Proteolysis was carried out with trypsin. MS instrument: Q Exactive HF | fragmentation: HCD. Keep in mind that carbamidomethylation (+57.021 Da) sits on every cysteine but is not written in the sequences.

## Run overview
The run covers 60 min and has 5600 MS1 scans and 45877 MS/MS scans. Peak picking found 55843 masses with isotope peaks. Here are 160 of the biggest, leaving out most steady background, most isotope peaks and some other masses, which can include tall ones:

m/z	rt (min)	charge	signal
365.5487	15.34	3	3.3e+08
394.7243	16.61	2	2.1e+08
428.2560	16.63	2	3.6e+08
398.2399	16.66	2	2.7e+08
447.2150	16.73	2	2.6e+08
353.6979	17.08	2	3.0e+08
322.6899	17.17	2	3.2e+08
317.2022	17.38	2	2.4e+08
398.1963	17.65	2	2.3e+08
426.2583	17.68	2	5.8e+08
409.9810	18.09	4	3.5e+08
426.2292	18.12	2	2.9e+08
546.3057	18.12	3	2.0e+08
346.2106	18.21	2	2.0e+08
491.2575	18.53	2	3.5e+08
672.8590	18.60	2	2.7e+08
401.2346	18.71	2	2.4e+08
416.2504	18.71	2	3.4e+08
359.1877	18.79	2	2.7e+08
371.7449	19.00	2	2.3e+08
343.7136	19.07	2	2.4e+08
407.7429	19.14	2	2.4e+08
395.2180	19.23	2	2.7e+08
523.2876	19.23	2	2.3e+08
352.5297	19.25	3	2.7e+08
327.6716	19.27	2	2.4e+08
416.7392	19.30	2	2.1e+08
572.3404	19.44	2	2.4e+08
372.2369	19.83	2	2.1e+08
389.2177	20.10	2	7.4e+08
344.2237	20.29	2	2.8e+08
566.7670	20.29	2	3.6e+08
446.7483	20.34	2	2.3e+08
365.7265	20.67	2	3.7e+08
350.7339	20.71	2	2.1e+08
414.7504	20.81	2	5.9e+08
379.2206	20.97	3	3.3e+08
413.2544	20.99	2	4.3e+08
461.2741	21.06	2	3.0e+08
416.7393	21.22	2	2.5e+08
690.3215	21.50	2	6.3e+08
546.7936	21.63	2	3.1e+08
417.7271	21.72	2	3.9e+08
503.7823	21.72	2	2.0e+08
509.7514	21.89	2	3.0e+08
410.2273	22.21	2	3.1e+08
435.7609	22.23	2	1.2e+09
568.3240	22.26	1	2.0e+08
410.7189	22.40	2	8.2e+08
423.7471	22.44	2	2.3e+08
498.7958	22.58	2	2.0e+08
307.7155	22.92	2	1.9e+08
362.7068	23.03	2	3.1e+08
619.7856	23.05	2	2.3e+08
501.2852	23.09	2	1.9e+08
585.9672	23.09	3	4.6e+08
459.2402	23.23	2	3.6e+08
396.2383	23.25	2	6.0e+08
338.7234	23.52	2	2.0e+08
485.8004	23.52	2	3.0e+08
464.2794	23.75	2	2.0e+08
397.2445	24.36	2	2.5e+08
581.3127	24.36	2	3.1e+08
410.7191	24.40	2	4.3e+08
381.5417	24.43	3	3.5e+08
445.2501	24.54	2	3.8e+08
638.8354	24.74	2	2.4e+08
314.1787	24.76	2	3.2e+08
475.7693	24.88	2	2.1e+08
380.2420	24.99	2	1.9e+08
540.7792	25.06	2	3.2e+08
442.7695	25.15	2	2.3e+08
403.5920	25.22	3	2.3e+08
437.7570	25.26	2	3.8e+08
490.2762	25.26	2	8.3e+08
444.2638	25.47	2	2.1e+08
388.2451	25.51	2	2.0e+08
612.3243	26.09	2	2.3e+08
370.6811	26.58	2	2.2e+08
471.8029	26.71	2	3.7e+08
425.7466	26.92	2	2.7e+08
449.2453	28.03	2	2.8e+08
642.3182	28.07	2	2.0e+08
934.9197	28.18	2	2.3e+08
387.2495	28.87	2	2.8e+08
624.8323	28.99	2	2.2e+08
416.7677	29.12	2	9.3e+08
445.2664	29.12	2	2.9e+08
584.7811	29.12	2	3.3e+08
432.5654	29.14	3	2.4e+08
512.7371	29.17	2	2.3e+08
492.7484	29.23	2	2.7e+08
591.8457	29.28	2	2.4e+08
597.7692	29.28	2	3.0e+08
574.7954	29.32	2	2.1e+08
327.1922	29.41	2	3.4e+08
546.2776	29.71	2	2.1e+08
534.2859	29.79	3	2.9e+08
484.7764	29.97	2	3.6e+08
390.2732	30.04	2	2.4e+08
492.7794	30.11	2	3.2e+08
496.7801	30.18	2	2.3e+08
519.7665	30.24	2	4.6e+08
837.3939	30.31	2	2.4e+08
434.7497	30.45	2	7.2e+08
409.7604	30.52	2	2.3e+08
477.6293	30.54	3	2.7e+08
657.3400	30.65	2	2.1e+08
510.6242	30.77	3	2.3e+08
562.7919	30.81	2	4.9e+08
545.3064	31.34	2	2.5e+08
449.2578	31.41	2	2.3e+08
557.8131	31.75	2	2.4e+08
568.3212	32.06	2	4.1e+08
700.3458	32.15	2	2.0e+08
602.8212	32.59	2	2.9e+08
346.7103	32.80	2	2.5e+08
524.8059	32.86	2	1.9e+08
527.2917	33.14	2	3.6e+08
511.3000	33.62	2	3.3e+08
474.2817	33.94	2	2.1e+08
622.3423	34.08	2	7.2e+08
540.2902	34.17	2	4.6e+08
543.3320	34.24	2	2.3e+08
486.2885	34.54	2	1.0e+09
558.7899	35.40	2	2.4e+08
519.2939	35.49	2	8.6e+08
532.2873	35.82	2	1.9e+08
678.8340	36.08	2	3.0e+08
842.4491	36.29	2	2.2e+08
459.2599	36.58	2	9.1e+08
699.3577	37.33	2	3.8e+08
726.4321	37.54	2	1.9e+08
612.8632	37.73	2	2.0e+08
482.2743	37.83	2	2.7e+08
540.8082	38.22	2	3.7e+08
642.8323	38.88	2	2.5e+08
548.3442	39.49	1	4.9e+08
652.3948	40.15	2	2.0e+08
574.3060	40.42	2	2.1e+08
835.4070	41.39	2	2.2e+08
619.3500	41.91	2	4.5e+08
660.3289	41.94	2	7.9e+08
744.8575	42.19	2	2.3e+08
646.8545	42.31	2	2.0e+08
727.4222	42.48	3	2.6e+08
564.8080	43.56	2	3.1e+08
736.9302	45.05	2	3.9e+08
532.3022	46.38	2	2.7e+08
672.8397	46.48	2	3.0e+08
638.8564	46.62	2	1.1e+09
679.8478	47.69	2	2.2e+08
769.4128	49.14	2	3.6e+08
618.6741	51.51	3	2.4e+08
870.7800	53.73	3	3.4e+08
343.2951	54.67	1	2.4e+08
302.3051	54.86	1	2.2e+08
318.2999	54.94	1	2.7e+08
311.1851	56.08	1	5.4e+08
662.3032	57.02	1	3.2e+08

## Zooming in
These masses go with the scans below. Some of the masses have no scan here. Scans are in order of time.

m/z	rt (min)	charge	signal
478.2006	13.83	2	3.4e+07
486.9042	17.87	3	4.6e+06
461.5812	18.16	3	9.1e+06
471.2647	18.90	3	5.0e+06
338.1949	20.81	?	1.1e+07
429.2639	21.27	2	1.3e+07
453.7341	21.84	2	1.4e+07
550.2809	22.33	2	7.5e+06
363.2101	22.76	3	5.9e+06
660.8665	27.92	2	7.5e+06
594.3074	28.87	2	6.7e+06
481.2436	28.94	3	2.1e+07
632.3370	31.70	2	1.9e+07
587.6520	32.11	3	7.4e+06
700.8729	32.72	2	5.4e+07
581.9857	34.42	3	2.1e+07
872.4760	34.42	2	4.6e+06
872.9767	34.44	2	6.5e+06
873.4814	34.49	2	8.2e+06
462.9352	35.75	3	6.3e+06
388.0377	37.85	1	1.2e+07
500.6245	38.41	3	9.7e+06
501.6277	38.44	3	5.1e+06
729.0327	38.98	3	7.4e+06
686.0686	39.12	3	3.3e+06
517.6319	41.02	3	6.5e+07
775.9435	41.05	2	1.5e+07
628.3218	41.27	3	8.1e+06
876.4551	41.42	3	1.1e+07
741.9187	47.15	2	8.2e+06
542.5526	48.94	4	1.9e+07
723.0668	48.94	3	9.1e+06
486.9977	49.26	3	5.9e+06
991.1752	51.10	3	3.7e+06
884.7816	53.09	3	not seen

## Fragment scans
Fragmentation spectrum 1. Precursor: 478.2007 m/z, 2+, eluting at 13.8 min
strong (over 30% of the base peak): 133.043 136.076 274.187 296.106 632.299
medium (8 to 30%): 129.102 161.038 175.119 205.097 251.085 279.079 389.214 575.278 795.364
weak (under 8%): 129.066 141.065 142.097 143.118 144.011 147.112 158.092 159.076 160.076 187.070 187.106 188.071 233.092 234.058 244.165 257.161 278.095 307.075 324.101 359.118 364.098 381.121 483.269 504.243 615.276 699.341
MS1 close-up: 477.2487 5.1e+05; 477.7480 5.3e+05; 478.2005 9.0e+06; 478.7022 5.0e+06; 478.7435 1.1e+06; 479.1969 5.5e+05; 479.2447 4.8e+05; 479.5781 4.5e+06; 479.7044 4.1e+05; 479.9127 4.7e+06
Likeliest peptide: CYGADDVR
Conf.: 99%
Alternatives: none close
Labelled peaks:
- a2, 296.106
- y2, 274.187
- y6, 632.299
- a1, 133.043
- imm(Y), 136.076
- y1, 175.119
- y7, 795.364
- y3, 389.214
- y5, 575.278
- b3, 381.121
- y4, 504.243
- y2-17, 257.161
- b2, 324.101
- y1-17, 158.092
- int. GADD, 359.118
- int. AD-28, 159.076
- int. AD, 187.070
- y6-17, 615.276
- int. GA, 129.066

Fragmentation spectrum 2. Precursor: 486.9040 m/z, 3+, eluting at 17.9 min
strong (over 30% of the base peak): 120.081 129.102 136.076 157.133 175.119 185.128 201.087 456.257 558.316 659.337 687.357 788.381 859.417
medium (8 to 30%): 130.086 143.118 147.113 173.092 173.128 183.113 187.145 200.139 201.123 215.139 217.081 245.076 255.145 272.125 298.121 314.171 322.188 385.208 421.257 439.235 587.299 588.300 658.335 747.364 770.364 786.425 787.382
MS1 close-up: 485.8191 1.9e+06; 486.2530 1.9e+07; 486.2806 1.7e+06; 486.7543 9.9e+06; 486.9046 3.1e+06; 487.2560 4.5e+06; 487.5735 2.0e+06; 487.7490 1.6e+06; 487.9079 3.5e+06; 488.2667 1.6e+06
Likeliest peptide: KDEGDQVEHVFR
Conf.: 99%
Alternatives: none close
Labelled peaks:
- y1, 175.119
- imm(F), 120.081
- y5, 687.357
- y4, 558.316
- y3, 421.257
- y2, 322.188
- y6, 786.425
Likely interfering peptide: LAEAMPSPR (2+, m/z 486.25): b2 185.128, b3 314.171, b4 385.208, y4 456.257, y5 587.299, y6 658.335, y7 787.382

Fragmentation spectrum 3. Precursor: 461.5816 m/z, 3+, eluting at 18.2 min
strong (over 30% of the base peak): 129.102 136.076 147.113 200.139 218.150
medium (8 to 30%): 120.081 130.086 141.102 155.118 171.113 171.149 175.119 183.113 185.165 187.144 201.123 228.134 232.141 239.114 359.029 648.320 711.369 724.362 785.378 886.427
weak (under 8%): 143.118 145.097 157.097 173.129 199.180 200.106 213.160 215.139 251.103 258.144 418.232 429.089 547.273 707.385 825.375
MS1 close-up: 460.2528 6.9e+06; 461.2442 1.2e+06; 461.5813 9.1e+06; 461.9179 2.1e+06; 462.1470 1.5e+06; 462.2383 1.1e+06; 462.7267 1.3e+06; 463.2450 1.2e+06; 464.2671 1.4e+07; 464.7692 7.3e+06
Likeliest peptide: NLIGVTHTEAEAK
Conf.: 99%
Alternatives: none close
Labelled peaks:
- a2, 200.139
- y1-18, 129.102
- y1, 147.113
- y2, 218.150
- y1-17, 130.086
- y6, 648.320
- b2, 228.134
- y7, 785.378
- y8, 886.427
- int. TH, 239.114
- y2-17, 201.123
- int. IG, 171.113
- int. IG-28, 143.118
- int. GV, 157.097
- y4, 418.232
- int. GVT, 258.144
- y5, 547.273

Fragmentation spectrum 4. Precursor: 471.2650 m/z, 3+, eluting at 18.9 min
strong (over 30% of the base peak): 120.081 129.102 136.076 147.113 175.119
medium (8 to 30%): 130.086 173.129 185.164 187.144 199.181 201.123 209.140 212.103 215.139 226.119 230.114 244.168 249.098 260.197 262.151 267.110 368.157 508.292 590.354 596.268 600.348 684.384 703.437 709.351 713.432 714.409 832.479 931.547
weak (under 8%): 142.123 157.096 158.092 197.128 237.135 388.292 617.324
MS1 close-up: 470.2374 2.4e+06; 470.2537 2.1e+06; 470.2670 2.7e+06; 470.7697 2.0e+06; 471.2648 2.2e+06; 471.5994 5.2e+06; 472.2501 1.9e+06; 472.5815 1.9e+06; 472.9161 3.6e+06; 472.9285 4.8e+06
Likeliest peptide: LTEHVELSDKIK
Conf.: 99%
Alternatives: none close
Labelled peaks:
- y1-18, 129.102
- y1, 147.113
- y1-17, 130.086
- int. TEH, 368.157
- y7, 832.479
- y8, 931.547
- y2, 260.197
- a2, 187.144
- y5, 590.354
- b2, 215.139
- b6, 709.351
- y6, 703.437
- b2-18, 197.128
- y3, 388.292

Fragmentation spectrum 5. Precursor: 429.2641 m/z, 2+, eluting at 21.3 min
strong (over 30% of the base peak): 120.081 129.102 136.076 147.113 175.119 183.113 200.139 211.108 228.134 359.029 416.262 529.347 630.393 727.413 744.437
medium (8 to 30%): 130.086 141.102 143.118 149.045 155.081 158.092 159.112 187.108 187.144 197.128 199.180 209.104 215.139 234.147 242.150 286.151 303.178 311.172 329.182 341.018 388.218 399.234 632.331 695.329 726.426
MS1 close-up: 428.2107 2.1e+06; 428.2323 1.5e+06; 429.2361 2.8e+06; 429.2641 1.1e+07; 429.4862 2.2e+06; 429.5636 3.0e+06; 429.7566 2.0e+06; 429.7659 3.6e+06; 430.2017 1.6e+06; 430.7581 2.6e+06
Likeliest peptide: LNTLLQR
Conf.: 95%
Alternatives: none close
Labelled peaks:
- y5, 630.393
- y1, 175.119
- y3, 416.262
- y6, 744.437
- b2, 228.134
- y4, 529.347
- b2-17, 211.108
- a2, 200.139
- y6-17, 727.413
- y2, 303.178
- int. TL-28, 187.144
- y6-18, 726.426
- y2-17, 286.151
- y1-17, 158.092
- int. TL, 215.139
- b3-18, 311.172
- b3, 329.182
- int. TL-18, 197.128
- int. LQ, 242.150
- y3-17, 399.234

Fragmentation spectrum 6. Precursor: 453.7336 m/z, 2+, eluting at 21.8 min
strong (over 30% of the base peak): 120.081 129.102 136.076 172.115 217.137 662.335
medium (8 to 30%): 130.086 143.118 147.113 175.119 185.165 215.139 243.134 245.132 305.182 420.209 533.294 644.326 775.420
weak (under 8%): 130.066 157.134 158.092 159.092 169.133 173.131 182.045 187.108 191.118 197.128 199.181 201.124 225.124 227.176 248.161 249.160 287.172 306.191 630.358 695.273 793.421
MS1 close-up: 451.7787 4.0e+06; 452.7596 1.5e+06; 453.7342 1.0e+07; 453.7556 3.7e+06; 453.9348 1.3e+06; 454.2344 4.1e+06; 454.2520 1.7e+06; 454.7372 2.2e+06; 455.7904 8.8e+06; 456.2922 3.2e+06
Likeliest peptide: MLELDGTK
Conf.: 99%
Alternatives: none close
Labelled peaks:
- a2, 217.137
- y6, 662.335
- y1-18, 129.102
- y3, 305.182
- y1, 147.113
- y7, 775.420
- y5, 533.294
- y6-18, 644.326
- y1-17, 130.086
- y4, 420.209
- int. LE-28, 215.139
- b2, 245.132
- int. LE, 243.134
- y2, 248.161
- int. LE-18, 225.124
- y3-18, 287.172

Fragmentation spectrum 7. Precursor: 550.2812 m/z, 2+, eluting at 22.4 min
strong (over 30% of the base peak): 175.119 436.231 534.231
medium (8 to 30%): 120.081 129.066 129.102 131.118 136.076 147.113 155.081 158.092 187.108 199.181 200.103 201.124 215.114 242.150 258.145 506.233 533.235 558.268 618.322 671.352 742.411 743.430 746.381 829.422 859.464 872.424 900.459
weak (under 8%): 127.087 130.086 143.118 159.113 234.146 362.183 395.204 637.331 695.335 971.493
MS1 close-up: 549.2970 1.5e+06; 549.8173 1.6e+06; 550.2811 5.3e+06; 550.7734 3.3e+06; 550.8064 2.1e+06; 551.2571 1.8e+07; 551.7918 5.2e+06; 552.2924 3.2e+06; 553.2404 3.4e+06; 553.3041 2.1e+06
Likeliest peptide: GAAASALYGYR
Conf.: 99%
Alternatives: none close
Labelled peaks:
- y1, 175.119
- y7, 829.422
- b3, 200.103
- imm(Y), 136.076
- b2, 129.066
- y1-17, 158.092
- y8, 900.459
- y4, 558.268
- y5, 671.352
- y3, 395.204
- y9, 971.493

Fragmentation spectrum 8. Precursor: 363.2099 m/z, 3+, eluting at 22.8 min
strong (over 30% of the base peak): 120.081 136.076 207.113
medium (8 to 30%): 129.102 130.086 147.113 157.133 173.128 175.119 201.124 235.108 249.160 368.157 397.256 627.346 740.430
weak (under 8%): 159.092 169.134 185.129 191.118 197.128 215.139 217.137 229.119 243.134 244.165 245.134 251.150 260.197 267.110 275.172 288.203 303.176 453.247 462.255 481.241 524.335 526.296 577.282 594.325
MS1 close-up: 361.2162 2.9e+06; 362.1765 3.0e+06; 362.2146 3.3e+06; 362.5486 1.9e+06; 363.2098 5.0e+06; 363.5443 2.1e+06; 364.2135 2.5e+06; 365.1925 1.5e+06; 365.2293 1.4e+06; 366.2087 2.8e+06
Likeliest peptide: IAYLTEHLK
Conf.: 99%
Alternatives: none close
Labelled peaks:
- imm(Y), 136.076
- int. AY-28, 207.113
- y5, 627.346
- y1-18, 129.102
- y1, 147.113
- a2, 157.133
- y6, 740.430
- int. AY, 235.108
- int. TEH, 368.157
- y1-17, 130.086
- y3, 397.256
- int. LT, 215.139
- int. LTEH, 481.241
- int. HL, 251.150
- b2, 185.129
- b8-18(2+), 462.255
- y2, 260.197
- y4, 526.296
- int. LT-18, 197.128
- int. EH, 267.110

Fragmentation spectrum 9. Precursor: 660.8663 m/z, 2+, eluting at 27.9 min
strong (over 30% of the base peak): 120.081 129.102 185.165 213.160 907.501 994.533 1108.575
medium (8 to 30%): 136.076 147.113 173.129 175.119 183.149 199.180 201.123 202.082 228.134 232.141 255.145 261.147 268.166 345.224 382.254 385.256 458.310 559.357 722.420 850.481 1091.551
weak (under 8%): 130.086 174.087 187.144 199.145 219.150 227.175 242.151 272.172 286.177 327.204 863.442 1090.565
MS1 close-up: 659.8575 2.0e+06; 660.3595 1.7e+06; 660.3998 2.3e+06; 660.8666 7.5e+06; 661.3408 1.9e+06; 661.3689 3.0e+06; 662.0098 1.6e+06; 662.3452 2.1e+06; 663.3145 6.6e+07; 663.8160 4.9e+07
Likeliest peptide: VINSGQYTLLGR
Conf.: 99%
Alternatives: none close
Labelled peaks:
- a2, 185.165
- y10, 1108.575
- y8, 907.501
- y9, 994.533
- b2, 213.160
- y6, 722.420
- y1, 175.119
- imm(Y), 136.076
- y5, 559.357
- y2, 232.141
- y10-17, 1091.551
- int. NS, 202.082
- y7, 850.481
- y3, 345.224
- int. IN, 228.134
- y4, 458.310
- int. LL-28, 199.180
- b3, 327.204
- int. NS-28, 174.087
- y10-18, 1090.565
- int. LL, 227.175

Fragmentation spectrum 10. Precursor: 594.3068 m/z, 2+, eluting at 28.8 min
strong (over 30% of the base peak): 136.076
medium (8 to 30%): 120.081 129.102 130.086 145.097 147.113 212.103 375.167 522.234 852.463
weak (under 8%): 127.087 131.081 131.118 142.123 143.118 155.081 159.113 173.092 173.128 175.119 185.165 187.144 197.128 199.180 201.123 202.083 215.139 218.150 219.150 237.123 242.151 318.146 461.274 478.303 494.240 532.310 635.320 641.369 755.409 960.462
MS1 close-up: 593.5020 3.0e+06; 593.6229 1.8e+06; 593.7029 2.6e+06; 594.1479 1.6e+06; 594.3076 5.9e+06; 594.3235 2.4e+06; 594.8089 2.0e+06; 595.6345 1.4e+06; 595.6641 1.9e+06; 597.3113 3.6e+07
Likeliest peptide: ATYPNYFIAK
Conf.: 99%
Alternatives: none close
Labelled peaks:
- imm(Y), 136.076
- y1-18, 129.102
- imm(F), 120.081
- y7, 852.463
- y1, 147.113
- int. YPN, 375.167
- int. PNYF, 522.234
- y1-17, 130.086
- int. PN, 212.103
- a2, 145.097
- b2-18, 155.081
- y6, 755.409
- b2, 173.092
- y2, 218.150
- y2-17, 201.123
- int. PNYFI, 635.320
- y5, 641.369
- y4, 478.303
- y4-17, 461.274
- b3-18, 318.146

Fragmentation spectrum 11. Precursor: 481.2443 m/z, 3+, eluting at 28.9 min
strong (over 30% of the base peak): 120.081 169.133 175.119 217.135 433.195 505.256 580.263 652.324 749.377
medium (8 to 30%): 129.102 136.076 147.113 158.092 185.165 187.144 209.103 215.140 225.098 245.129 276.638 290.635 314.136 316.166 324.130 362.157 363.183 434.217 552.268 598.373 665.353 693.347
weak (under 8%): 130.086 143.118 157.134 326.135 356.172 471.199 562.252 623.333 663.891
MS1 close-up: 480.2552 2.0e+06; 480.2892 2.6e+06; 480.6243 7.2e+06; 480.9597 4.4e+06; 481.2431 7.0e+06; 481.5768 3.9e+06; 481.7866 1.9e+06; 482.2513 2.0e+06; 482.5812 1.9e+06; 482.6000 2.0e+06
Likeliest peptide: HSHAFLPFAAGMR
Conf.: 99%
Alternatives: none close
Labelled peaks:
- imm(F), 120.081
- y7, 749.377
- y5, 505.256
- y6, 652.324
- int. PF-28, 217.135
- b5, 580.263
- b4, 433.195
- y1, 175.119
- y4, 434.217
- b6, 693.347
- int. PF, 245.129
- a5, 552.268
- y3, 363.183
- a6, 665.353
- b3, 362.157
- int. PFA, 316.166
- b2, 225.098
- y1-17, 158.092
- int. HA, 209.103
- b5(2+), 290.635
- int. HAF, 356.172
- b5-18, 562.252

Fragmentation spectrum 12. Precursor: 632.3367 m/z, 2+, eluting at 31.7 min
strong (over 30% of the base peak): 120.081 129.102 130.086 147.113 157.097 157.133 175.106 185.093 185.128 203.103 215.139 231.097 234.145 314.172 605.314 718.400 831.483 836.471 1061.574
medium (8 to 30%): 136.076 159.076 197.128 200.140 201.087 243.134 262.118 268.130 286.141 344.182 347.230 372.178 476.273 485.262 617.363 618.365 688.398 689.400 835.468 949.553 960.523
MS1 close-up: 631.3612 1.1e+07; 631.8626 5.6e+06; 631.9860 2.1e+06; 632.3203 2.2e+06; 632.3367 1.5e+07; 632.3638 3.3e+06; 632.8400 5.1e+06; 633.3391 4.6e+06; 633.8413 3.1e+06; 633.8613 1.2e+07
Likeliest peptide: TTTELLEEISK
Conf.: 99%
Alternatives: none close
Labelled peaks:
- y1-17, 130.086
- a2, 175.106
- b2, 203.103
- y1-18, 129.102
- b2-18, 185.093
- y2, 234.145
- y7, 831.483
- y6, 718.400
- y1, 147.113
- int. TE, 231.097
- y5, 605.314
- int. EL-28, 215.139
- y9, 1061.574
- int. EL, 243.134
- b3-18, 286.141
- y4, 476.273
- y3, 347.230
- int. LEE, 372.178
- y8, 960.523
- int. TEL, 344.182
- int. ELLE, 485.262
Likely interfering peptide: LAELFATQQLK (2+, m/z 631.36): b2 185.128, b3 314.172, y5 617.363, y6 688.398, y7 835.468

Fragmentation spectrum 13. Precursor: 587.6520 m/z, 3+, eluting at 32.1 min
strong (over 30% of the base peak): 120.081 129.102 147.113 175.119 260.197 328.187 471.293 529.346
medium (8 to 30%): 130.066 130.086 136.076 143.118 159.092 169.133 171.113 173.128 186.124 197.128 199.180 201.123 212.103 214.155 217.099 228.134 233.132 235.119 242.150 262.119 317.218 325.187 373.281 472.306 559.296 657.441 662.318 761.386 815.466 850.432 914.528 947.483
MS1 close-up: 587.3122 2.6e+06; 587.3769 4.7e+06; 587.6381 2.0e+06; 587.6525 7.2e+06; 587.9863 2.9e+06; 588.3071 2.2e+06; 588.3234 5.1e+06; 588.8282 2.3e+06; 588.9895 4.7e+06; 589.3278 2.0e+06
Likeliest peptide: KM[Oxidation]LDSAVAGDNIGALLR via the M+1 peak
Conf.: 85%
Alternatives: none close
Labelled peaks:
- y5, 529.346
- y1, 175.119
- b6, 662.318
- b7, 761.386

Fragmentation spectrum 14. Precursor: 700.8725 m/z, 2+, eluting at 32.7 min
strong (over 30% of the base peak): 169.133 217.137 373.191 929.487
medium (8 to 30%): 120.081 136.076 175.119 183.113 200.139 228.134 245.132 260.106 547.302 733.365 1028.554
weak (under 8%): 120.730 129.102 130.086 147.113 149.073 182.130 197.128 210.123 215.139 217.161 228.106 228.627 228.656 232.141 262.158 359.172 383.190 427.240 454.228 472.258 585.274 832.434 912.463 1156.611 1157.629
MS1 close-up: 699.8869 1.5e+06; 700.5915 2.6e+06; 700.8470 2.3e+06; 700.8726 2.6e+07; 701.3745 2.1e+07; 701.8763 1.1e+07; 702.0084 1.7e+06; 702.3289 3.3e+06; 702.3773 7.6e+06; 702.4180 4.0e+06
Likeliest peptide: IMQVPVGEAMIGR
Conf.: 99%
Alternatives: none close
Labelled peaks:
- y9, 929.487
- b3, 373.191
- a2, 217.137
- int. VP-28, 169.133
- int. QV-28, 200.139
- b2, 245.132
- int. MQ, 260.106
- int. QV, 228.134
- y7, 733.365
- y10, 1028.554
- y1, 175.119
- y5, 547.302
- int. VP, 197.128
- y2, 232.141
- y11, 1156.611
- y8, 832.434
- y9-17, 912.463
- int. MQV, 359.172
- int. PVGE, 383.190
- int. PVGEA, 454.228
- b4, 472.258

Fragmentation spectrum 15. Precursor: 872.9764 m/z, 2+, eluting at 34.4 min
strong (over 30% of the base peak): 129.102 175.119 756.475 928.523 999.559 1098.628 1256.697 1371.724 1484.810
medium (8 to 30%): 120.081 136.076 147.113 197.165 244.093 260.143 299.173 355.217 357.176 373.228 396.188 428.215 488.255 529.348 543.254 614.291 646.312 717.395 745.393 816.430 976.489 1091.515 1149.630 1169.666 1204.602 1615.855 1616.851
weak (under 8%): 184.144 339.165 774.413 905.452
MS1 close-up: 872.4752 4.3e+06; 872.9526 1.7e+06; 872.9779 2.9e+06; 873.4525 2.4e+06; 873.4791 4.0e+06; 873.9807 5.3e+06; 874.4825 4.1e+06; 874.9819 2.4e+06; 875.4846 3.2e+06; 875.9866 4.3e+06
Likeliest peptide: KMLDSAVAGDNIGALLR via the M+1 peak
Conf.: 99%
Alternatives: none close
Labelled peaks:
- y10, 999.559
- y9, 928.523
- y11, 1098.628
- y13, 1256.697
- y14, 1371.724
- y7, 756.475
- y1, 175.119
- y15, 1484.810
- y12, 1169.666
- b4, 488.255
- b7, 745.393
- b3, 373.228
- y16 iso1, 1616.851
- y16, 1615.855
- b11-17(2+), 543.254
- y5, 529.348
- int. AGD, 244.093
- b2, 260.143
- int. AVAG, 299.173
- b3-18, 355.217
- b8, 816.430
- a7, 717.395

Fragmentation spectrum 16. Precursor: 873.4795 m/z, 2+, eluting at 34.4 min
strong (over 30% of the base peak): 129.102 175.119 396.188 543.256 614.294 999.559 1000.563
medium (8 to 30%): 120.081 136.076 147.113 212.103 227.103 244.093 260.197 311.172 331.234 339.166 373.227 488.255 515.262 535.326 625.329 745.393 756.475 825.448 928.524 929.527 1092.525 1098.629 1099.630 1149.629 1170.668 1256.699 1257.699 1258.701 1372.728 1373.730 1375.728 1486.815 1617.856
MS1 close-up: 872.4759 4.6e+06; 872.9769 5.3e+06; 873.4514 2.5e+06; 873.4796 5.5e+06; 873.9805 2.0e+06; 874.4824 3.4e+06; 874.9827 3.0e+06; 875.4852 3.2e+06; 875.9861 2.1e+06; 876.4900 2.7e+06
Likeliest peptide: KMLDSAVAGDNIGALLR via the M+2 peak
Conf.: 90%
Alternatives: none close
Labelled peaks:
- b11-17(2+), 543.256
- y10 iso1, 1000.563
- y10, 999.559
- y1, 175.119
- y9 iso1, 929.527
- y11 iso1, 1099.630
- y13 iso2, 1258.701
- y13 iso1, 1257.699
- y7, 756.475
- y9, 928.524
- y11, 1098.629
- b4, 488.255
- b3, 373.227
- y13, 1256.699
- b7, 745.393
- int. AGD, 244.093

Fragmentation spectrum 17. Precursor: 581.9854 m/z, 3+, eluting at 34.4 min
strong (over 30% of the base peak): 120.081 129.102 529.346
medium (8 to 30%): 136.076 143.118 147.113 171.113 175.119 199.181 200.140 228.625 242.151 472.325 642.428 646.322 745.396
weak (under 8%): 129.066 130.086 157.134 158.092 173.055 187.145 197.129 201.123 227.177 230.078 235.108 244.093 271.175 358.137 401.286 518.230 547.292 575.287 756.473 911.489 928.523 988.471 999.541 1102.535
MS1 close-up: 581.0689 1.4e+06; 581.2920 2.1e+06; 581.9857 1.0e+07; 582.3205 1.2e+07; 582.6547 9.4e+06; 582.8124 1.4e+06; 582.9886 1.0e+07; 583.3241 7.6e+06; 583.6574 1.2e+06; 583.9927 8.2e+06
Likeliest peptide: KMLDSAVAGDNIGALLR
Conf.: 99%
Alternatives: none close
Labelled peaks:
- y5, 529.346
- y1, 175.119
- b7, 745.396
- b6, 646.322
- int. AV-28, 143.118
- int. LL-28, 199.181
- int. AVA, 242.151
- y4, 472.325
- y6, 642.428
- int. AV, 171.113
- int. AG, 129.066
- y3, 401.286
- int. AGDN, 358.137
- int. AGD, 244.093
- int. GD, 173.055
- y7, 756.473
- y9, 928.523
- b11, 1102.535
- y1-17, 158.092
- int. DN, 230.078
- b10, 988.471
- int. LL, 227.177
- y9-17, 911.489
- y2-17, 271.175
- b5, 575.287
- a5, 547.292
- y10, 999.541

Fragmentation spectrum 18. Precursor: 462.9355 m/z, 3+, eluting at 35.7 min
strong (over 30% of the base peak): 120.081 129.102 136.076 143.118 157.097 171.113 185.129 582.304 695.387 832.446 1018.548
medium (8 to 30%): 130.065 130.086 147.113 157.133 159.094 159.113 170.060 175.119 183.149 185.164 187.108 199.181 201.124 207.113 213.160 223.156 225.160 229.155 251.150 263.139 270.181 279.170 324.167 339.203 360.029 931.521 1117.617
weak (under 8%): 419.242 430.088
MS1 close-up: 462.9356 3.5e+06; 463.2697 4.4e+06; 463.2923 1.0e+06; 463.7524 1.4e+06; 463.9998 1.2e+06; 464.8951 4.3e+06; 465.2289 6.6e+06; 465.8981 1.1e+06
Likeliest peptide: VGLVSVHLYRPF
Conf.: 99%
Alternatives: none close
Labelled peaks:
- imm(F), 120.081
- int. GL-28, 143.118
- y6, 832.446
- a2, 129.102
- y5, 695.387
- int. GL, 171.113
- imm(Y), 136.076
- y8, 1018.548
- y4, 582.304
- b2, 157.097
- int. LV-28, 185.164
- int. VS-28, 159.113
- y2, 263.139
- b3, 270.181
- int. VS, 187.108
- int. HL, 251.150
- y7, 931.521
- int. SVH, 324.167
- int. LV, 213.160
- y9, 1117.617
- int. HL-28, 223.156
- y3, 419.242

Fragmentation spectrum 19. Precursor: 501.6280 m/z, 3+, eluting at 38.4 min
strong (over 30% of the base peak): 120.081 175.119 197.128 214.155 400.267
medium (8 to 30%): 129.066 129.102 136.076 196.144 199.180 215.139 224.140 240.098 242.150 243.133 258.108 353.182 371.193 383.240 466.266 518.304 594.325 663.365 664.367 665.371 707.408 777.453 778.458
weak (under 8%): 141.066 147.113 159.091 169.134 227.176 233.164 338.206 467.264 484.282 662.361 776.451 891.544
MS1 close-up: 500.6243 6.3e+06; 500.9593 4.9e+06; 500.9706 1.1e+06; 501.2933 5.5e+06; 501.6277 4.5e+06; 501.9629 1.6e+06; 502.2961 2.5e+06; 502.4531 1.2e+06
Likeliest peptide: QLLEQLLFDPKR via the M+3 peak
Conf.: 90%
Alternatives: none close
Labelled peaks:
- y3, 400.267
- imm(F), 120.081
- y1, 175.119
- a2, 214.155
- y5 iso3, 665.371
- b5-18, 594.325
- b2, 242.150
- int. EQ-18, 240.098
- int. LL-28, 199.180
- int. LEQ, 371.193
- y5 iso2, 664.367
- b6-18, 707.408
- int. EQ, 258.108
- int. LE, 243.133
- int. LE-28, 215.139
- b2-18, 224.140
- y5 iso1, 663.365
- int. LEQ-18, 353.182
- b4-18, 466.266
- y3-17, 383.240
- b3-17, 338.206
- y5, 662.361
- b4, 484.282
- int. LL, 227.176

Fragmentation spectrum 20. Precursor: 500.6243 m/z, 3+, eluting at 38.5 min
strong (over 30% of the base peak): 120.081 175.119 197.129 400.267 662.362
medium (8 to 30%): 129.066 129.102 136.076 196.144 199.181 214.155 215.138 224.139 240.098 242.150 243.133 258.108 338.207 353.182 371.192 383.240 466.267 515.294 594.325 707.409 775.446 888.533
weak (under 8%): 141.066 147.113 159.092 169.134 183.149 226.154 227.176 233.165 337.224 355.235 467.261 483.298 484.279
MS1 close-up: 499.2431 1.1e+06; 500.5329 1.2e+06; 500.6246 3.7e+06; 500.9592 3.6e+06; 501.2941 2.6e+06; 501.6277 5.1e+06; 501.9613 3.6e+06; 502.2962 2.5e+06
Likeliest peptide: QLLEQLLFDPKR
Conf.: 99%
Alternatives: none close
Labelled peaks:
- y3, 400.267
- imm(F), 120.081
- y5, 662.362
- y1, 175.119
- a2, 214.155
- b5-18, 594.325
- y6, 775.446
- b6-18, 707.409
- int. LEQ, 371.192
- y4, 515.294
- int. EQ-18, 240.098
- int. EQ, 258.108
- y7, 888.533
- b2, 242.150
- b4-18, 466.267
- int. LE, 243.133
- int. LL-28, 199.181
- int. LE-28, 215.138
- int. LEQ-18, 353.182
- b2-18, 224.139
- y3-17, 383.240
- b3-17, 338.207
- b4, 484.279
- int. LL, 227.176
- b3-18, 337.224
- b3, 355.235
- int. PK, 226.154

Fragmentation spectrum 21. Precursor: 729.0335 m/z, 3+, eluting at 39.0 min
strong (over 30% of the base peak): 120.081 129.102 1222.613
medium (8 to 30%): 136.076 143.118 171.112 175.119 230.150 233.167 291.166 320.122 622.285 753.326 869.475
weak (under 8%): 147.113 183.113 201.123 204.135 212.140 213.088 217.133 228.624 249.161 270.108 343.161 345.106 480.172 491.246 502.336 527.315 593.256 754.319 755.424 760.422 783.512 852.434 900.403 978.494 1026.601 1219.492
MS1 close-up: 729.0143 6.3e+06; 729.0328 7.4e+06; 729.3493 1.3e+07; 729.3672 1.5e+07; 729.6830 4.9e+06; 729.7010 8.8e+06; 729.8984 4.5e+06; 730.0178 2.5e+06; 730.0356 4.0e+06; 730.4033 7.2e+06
Likeliest peptide: LGGDDYITKPFSMEELTLR
Conf.: 90%
Alternatives: none close
Labelled peaks:
- imm(F), 120.081
- y10, 1222.613
- b2, 171.112
- imm(Y), 136.076
- int. TK, 230.150
- a2, 143.118
- y1, 175.119
- y6, 760.422
- y8, 978.494
- b4, 343.161
- int. TK-18, 212.140
- y4, 502.336
- int. GGDD, 345.106

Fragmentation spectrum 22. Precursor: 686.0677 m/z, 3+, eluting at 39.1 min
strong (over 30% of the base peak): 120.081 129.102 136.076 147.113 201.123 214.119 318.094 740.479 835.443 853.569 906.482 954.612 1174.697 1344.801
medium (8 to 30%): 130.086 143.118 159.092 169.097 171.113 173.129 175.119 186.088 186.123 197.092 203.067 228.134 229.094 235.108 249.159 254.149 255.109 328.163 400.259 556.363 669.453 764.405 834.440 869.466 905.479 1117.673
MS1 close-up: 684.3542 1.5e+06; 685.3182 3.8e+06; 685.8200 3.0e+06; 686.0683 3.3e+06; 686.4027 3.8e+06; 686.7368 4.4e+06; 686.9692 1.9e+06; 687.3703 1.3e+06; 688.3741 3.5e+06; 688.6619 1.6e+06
Likeliest peptide: VNNASLIGIGYTLALRPGVK
Conf.: 99%
Alternatives: none close
Labelled peaks:
- y11, 1174.697
- imm(Y), 136.076
- b2, 214.119
- y13, 1344.801
- y1-18, 129.102
- y9, 954.612
- y7, 740.479
- y1, 147.113
- y8, 853.569
- int. SL, 201.123
- int. IG-28, 143.118
- b3, 328.163
- y4, 400.259
- int. NN, 229.094
- y10, 1117.673
- y1-17, 130.086
- b2-17, 197.092
- int. SL-28, 173.129
- int. IG, 171.113
- int. NA, 186.088
- int. GIG, 228.134
- y5, 556.363
- a2, 186.123
- int. PGV, 254.149

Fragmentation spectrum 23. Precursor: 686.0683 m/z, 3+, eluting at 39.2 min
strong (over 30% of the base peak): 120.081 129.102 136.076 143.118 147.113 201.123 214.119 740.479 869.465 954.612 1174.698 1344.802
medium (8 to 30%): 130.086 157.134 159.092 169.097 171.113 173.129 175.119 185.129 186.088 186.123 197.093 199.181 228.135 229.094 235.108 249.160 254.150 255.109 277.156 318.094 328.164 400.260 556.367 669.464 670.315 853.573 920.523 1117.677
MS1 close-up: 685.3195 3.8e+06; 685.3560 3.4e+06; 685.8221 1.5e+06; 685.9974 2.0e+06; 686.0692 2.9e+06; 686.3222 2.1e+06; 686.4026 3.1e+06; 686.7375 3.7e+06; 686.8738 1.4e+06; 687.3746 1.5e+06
The same precursor as scan 22 and at about the same time. Recurring here: scan 22's y1, y4, y7, y8, y9, y10, y11 and y13.
Likeliest peptide: VNNASLIGIGYTLALRPGVK
Conf.: 99%
Alternatives: none close
Labelled peaks:
- imm(Y), 136.076
- y11, 1174.698
- b2, 214.119
- y1-18, 129.102
- y13, 1344.802
- y9, 954.612
- y1, 147.113
- y7, 740.479
- int. SL, 201.123
- int. IG-28, 143.118
- y8, 853.573
- y1-17, 130.086
- int. GIG, 228.135
- int. IG, 171.113
- b3, 328.164
- int. SL-28, 173.129
- y4, 400.260
- int. NN, 229.094
- b2-17, 197.093
- y10, 1117.677
- int. NA, 186.088
- int. LA-28, 157.134
- a2, 186.123
- int. LA, 185.129
- int. PGV, 254.150

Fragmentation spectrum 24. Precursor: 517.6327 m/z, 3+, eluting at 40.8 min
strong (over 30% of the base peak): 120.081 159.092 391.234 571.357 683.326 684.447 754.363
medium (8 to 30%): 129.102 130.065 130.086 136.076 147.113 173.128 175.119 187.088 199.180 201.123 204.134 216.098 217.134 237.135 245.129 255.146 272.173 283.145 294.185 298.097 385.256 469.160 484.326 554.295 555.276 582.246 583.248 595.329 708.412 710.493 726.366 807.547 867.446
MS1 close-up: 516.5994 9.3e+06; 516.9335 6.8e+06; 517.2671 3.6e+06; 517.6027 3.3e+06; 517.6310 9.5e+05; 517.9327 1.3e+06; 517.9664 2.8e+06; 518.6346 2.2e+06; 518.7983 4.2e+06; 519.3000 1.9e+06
Likeliest peptide: VHGGGFAGAILSVIPR
Conf.: 99%
Alternatives: none close
Labelled peaks:
- y5, 571.357
- b9, 754.363
- y6, 684.447
- b8, 683.326
- imm(F), 120.081
- y1, 175.119
- y4, 484.326
- y2, 272.173
- y2-17, 255.146
- int. LS, 201.123
- y3, 385.256
- b10, 867.446
- a9, 726.366
- b2, 237.135
- int. LS-28, 173.128
Likely interfering peptide: CHNGILWLYPFK (3+, m/z 516.60): y1 147.113, b2 298.097, y3 391.234, b4 469.160, y4 554.295, b5 582.246

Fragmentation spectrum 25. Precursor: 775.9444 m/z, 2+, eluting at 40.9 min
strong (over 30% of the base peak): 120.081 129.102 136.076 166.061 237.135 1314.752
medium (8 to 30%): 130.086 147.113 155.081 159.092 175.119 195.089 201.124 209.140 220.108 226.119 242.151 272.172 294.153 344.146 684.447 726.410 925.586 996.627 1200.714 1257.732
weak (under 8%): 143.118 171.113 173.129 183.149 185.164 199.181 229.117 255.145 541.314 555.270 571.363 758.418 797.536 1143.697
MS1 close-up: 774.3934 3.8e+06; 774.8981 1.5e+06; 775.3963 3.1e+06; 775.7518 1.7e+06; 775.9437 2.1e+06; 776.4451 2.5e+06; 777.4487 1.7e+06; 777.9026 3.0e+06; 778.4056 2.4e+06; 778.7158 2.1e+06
Same neutral mass as scan 24, in a different charge state and at about the same time. Shared peaks include scan 24's b2, y1, y2, y5 and y6.
Likeliest peptide: VHGGGFAGAILSVIPR
Conf.: 99%
Alternatives: none close
Labelled peaks:
- y14, 1314.752
- b2, 237.135
- imm(F), 120.081
- y9, 925.586
- a2, 209.140
- y13, 1257.732
- y10, 996.627
- y1, 175.119
- y15(2+), 726.410
- int. LS, 201.124
- y2, 272.172
- b3, 294.153
- int. HG, 195.089
- int. GAI, 242.151
- y6, 684.447
- y12, 1200.714
- int. LS-28, 173.129
- y11, 1143.697
- b6, 555.270
- y2-17, 255.145
- y7, 797.536
- y5, 571.363

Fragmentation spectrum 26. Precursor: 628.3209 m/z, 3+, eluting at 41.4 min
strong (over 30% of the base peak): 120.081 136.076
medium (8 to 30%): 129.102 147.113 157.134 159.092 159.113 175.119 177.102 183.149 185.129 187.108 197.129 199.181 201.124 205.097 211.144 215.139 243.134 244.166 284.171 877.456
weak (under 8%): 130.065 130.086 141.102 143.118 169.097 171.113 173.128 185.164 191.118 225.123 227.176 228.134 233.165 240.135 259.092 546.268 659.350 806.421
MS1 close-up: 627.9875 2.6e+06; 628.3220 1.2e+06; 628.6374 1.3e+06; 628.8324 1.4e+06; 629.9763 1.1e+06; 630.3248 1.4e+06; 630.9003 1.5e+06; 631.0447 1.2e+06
Likeliest peptide: FGGNLGTTGSLAFLFDHK via the M+1 peak
Conf.: 90%
Alternatives: none close
Labelled peaks:
- imm(F), 120.081
- y1-18, 129.102
- y1, 147.113
- y2, 284.171
- b2, 205.097
- y7, 877.456
- a2, 177.102
- y1-17, 130.086
- b6, 546.268
- y5, 659.350
- y6, 806.421

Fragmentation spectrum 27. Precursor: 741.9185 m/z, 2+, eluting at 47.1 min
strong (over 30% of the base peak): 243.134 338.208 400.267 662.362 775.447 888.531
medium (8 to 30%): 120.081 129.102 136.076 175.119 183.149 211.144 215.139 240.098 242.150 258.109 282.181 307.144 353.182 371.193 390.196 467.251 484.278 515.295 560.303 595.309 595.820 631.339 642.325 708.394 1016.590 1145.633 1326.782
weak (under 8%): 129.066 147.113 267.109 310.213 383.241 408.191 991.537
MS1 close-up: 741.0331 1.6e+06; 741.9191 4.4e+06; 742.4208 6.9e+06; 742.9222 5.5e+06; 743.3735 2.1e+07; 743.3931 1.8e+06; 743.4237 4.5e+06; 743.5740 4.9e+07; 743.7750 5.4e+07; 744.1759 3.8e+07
Compared with scan 20, this peptide measures about 17.03 Da lighter. The peaks in common include that scan's y1, y3, y4, y5, y6 and y7. Shifted by that mass: that scan's b3 to 338.208, b4 to 467.251.
Likeliest peptide: [Gln->pyro-Glu]-QLLEQLLFDPKR
Conf.: 99%
Alternatives: none close
Labelled peaks:
- y3, 400.267
- y6, 775.447
- int. LE, 243.134
- y7, 888.531
- y5, 662.362
- b3, 338.208
- y1, 175.119
- b4, 467.251
- int. EQ, 258.109
- int. LEQ, 371.193
- imm(F), 120.081
- b5, 595.309
- y8, 1016.590
- b6, 708.394
- int. EQ-18, 240.098
- y4, 515.295
- int. LLEQ, 484.278
- int. LEQ-18, 353.182
- int. LE-28, 215.139
- int. QL, 242.150
- y9, 1145.633
- a3, 310.213
- y3-17, 383.241

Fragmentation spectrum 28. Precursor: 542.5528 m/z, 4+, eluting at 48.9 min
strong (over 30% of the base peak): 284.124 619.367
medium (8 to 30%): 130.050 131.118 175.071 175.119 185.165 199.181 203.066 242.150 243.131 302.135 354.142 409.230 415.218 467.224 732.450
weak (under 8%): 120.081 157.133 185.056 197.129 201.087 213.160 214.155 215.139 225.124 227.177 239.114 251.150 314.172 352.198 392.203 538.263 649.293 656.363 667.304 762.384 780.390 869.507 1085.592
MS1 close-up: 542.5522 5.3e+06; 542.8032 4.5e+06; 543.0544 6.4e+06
Likeliest peptide: DSVLQLLEAIDTHIPLPHR
Conf.: 99%
Alternatives: none close
Labelled peaks:
- y5, 619.367
- b3-18, 284.124
- int. LQ, 242.150
- y3, 409.230
- a2, 175.071
- b3, 302.135
- y1, 175.119
- b2, 203.066
- y6, 732.450
- b4, 415.218
- int. LL-28, 199.181
- int. DTH, 354.142
- int. IDTH, 467.224
- int. VL-28, 185.165
- int. LQ-28, 214.155
- y7, 869.507
- int. TH, 239.114
- b6, 656.363
- int. LL, 227.177
- int. THI, 352.198
- b2-18, 185.056
- int. EA, 201.087
- y9, 1085.592
- y3-17, 392.203
- int. LEA, 314.172
- int. VL, 213.160
- int. HI, 251.150

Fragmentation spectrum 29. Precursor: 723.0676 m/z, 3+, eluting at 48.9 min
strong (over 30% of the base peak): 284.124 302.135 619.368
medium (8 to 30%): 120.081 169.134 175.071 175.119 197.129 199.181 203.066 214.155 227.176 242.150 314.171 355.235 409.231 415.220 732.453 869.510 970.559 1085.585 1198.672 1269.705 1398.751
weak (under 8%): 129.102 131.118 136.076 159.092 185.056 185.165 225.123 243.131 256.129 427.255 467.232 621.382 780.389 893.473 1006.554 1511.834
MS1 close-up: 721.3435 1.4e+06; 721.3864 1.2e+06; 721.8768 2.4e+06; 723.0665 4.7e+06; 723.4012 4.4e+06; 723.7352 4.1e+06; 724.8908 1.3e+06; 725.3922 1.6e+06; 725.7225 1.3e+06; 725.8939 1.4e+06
Same neutral mass as scan 28, at another charge and at about the same time. The peaks in common include that scan's b3, b4, y1, y3, y5, y6, y7 and y9.
Likeliest peptide: DSVLQLLEAIDTHIPLPHR
Conf.: 99%
Alternatives: none close
Labelled peaks:
- y5, 619.368
- b3-18, 284.124
- b3, 302.135
- int. LQ, 242.150
- y3, 409.231
- y9, 1085.585
- y1, 175.119
- b2, 203.066
- y6, 732.453
- y8, 970.559
- y7, 869.510
- int. LQL, 355.235
- y11, 1269.705
- int. LL-28, 199.181
- a2, 175.071
- int. LL, 227.176
- y10, 1198.672
- int. LQ-28, 214.155
- b4, 415.220
- y12, 1398.751
- int. LEA, 314.171
- int. LLEA, 427.255
- b2-18, 185.056
- y13, 1511.834

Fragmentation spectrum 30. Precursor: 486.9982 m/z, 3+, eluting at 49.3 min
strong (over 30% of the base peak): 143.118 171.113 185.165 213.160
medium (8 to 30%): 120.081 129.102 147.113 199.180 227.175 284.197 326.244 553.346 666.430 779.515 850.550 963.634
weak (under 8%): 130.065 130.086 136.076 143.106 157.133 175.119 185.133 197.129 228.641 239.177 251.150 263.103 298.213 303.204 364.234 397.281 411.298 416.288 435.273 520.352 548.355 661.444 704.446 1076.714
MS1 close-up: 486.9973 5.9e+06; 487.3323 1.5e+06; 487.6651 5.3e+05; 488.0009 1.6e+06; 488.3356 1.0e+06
Likeliest peptide: AVIVLLALLHLGVK
Conf.: 99%
Alternatives: none close
Labelled peaks:
- a2, 143.118
- int. VI-28, 185.165
- int. VI, 213.160
- b2, 171.113
- y8, 850.550
- int. LL-28, 199.180
- y6, 666.430
- y1-18, 129.102
- y9, 963.634
- int. LL, 227.175
- y5, 553.346
- int. IVL, 326.244
- b3, 284.197
- y1, 147.113
- y7, 779.515
- y4, 416.288
- y1-17, 130.086
- int. LLA, 298.213
- y10, 1076.714
- y3, 303.204
- int. LH, 251.150
- int. LLH, 364.234
- int. VLLA, 397.281
- int. ALLH, 435.273
- int. LLAL, 411.298

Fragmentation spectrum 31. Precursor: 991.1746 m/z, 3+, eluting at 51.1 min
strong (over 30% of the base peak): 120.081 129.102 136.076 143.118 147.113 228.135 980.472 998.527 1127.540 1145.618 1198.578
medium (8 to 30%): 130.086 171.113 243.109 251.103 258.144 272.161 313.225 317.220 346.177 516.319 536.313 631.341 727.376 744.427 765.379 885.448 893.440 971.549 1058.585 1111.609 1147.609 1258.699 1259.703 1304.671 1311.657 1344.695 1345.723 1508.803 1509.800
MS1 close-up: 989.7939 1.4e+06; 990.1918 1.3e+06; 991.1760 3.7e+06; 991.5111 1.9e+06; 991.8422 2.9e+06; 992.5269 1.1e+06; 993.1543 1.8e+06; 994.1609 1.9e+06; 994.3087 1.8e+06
Likeliest peptide: GIGLTAEEIEKYINQIAFSGANDFLEK via the M+1 peak
Conf.: 45%
Alternatives: GLGLTAEEIEKYINQIAFSGANDFLEK via the M+1 peak (prob. 45%)
Mass alone cannot separate the I and L versions.
Labelled peaks, assuming the first:
- imm(Y), 136.076
- y11, 1198.578
- b3, 228.135
- y10, 1127.540
- y9, 980.472
- y1-18, 129.102
- imm(F), 120.081
- a2, 143.118
- y1, 147.113
- y8, 893.440
- b2, 171.113
- int. NQ, 243.109
- y12, 1311.657
- y4, 536.313
- y1-17, 130.086
- b12, 1304.671
- y6, 765.379
- y2-18, 258.144
- int. GLT, 272.161

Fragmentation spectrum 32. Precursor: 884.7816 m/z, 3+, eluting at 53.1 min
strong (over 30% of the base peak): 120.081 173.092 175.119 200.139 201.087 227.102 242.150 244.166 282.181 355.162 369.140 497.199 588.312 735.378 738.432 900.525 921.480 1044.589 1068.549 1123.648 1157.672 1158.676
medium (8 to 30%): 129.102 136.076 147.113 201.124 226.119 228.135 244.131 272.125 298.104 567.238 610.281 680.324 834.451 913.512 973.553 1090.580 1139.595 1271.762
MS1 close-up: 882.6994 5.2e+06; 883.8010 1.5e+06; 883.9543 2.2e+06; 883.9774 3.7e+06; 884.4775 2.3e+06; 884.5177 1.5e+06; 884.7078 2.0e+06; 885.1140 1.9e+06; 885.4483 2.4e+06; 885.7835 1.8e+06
Likeliest peptide: NLPQFVSNELLEEAFSVFGQVER
Conf.: 90%
Alternatives: none close
Labelled peaks:
- imm(F), 120.081
- y6, 735.378
- y8, 921.480
- a2, 200.139
- y9, 1068.549
- y5, 588.312
- y1, 175.119
- y7, 834.451
- y10, 1139.595
- b2, 228.135

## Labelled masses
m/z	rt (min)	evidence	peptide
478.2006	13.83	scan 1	CYGADDVR
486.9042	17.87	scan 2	KDEGDQVEHVFR
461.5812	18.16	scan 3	NLIGVTHTEAEAK
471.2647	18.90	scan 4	LTEHVELSDKIK
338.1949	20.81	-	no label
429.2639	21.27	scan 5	LNTLLQR
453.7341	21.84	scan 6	MLELDGTK
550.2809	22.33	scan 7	GAAASALYGYR
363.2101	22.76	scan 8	IAYLTEHLK
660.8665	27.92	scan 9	VINSGQYTLLGR
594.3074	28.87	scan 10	ATYPNYFIAK
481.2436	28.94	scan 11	HSHAFLPFAAGMR
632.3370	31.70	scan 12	TTTELLEEISK
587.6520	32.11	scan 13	KM[Oxidation]LDSAVAGDNIGALLR via the M+1 peak
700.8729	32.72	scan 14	IMQVPVGEAMIGR
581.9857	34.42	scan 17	KMLDSAVAGDNIGALLR
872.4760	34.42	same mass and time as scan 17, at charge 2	KMLDSAVAGDNIGALLR
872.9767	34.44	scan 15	KMLDSAVAGDNIGALLR via the M+1 peak
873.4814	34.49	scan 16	KMLDSAVAGDNIGALLR via the M+2 peak
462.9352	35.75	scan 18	VGLVSVHLYRPF
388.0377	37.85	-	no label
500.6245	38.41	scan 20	QLLEQLLFDPKR
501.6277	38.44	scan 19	QLLEQLLFDPKR via the M+3 peak
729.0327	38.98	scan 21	LGGDDYITKPFSMEELTLR
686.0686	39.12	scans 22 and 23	VNNASLIGIGYTLALRPGVK
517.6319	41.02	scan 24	VHGGGFAGAILSVIPR
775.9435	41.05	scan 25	VHGGGFAGAILSVIPR
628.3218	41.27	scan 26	FGGNLGTTGSLAFLFDHK via the M+1 peak
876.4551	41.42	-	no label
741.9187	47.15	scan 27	[Gln->pyro-Glu]-QLLEQLLFDPKR
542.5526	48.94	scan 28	DSVLQLLEAIDTHIPLPHR
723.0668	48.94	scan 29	DSVLQLLEAIDTHIPLPHR
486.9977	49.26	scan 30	AVIVLLALLHLGVK
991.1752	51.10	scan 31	GIGLTAEEIEKYINQIAFSGANDFLEK via the M+1 peak (I or L uncertain)
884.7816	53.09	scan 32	NLPQFVSNELLEEAFSVFGQVER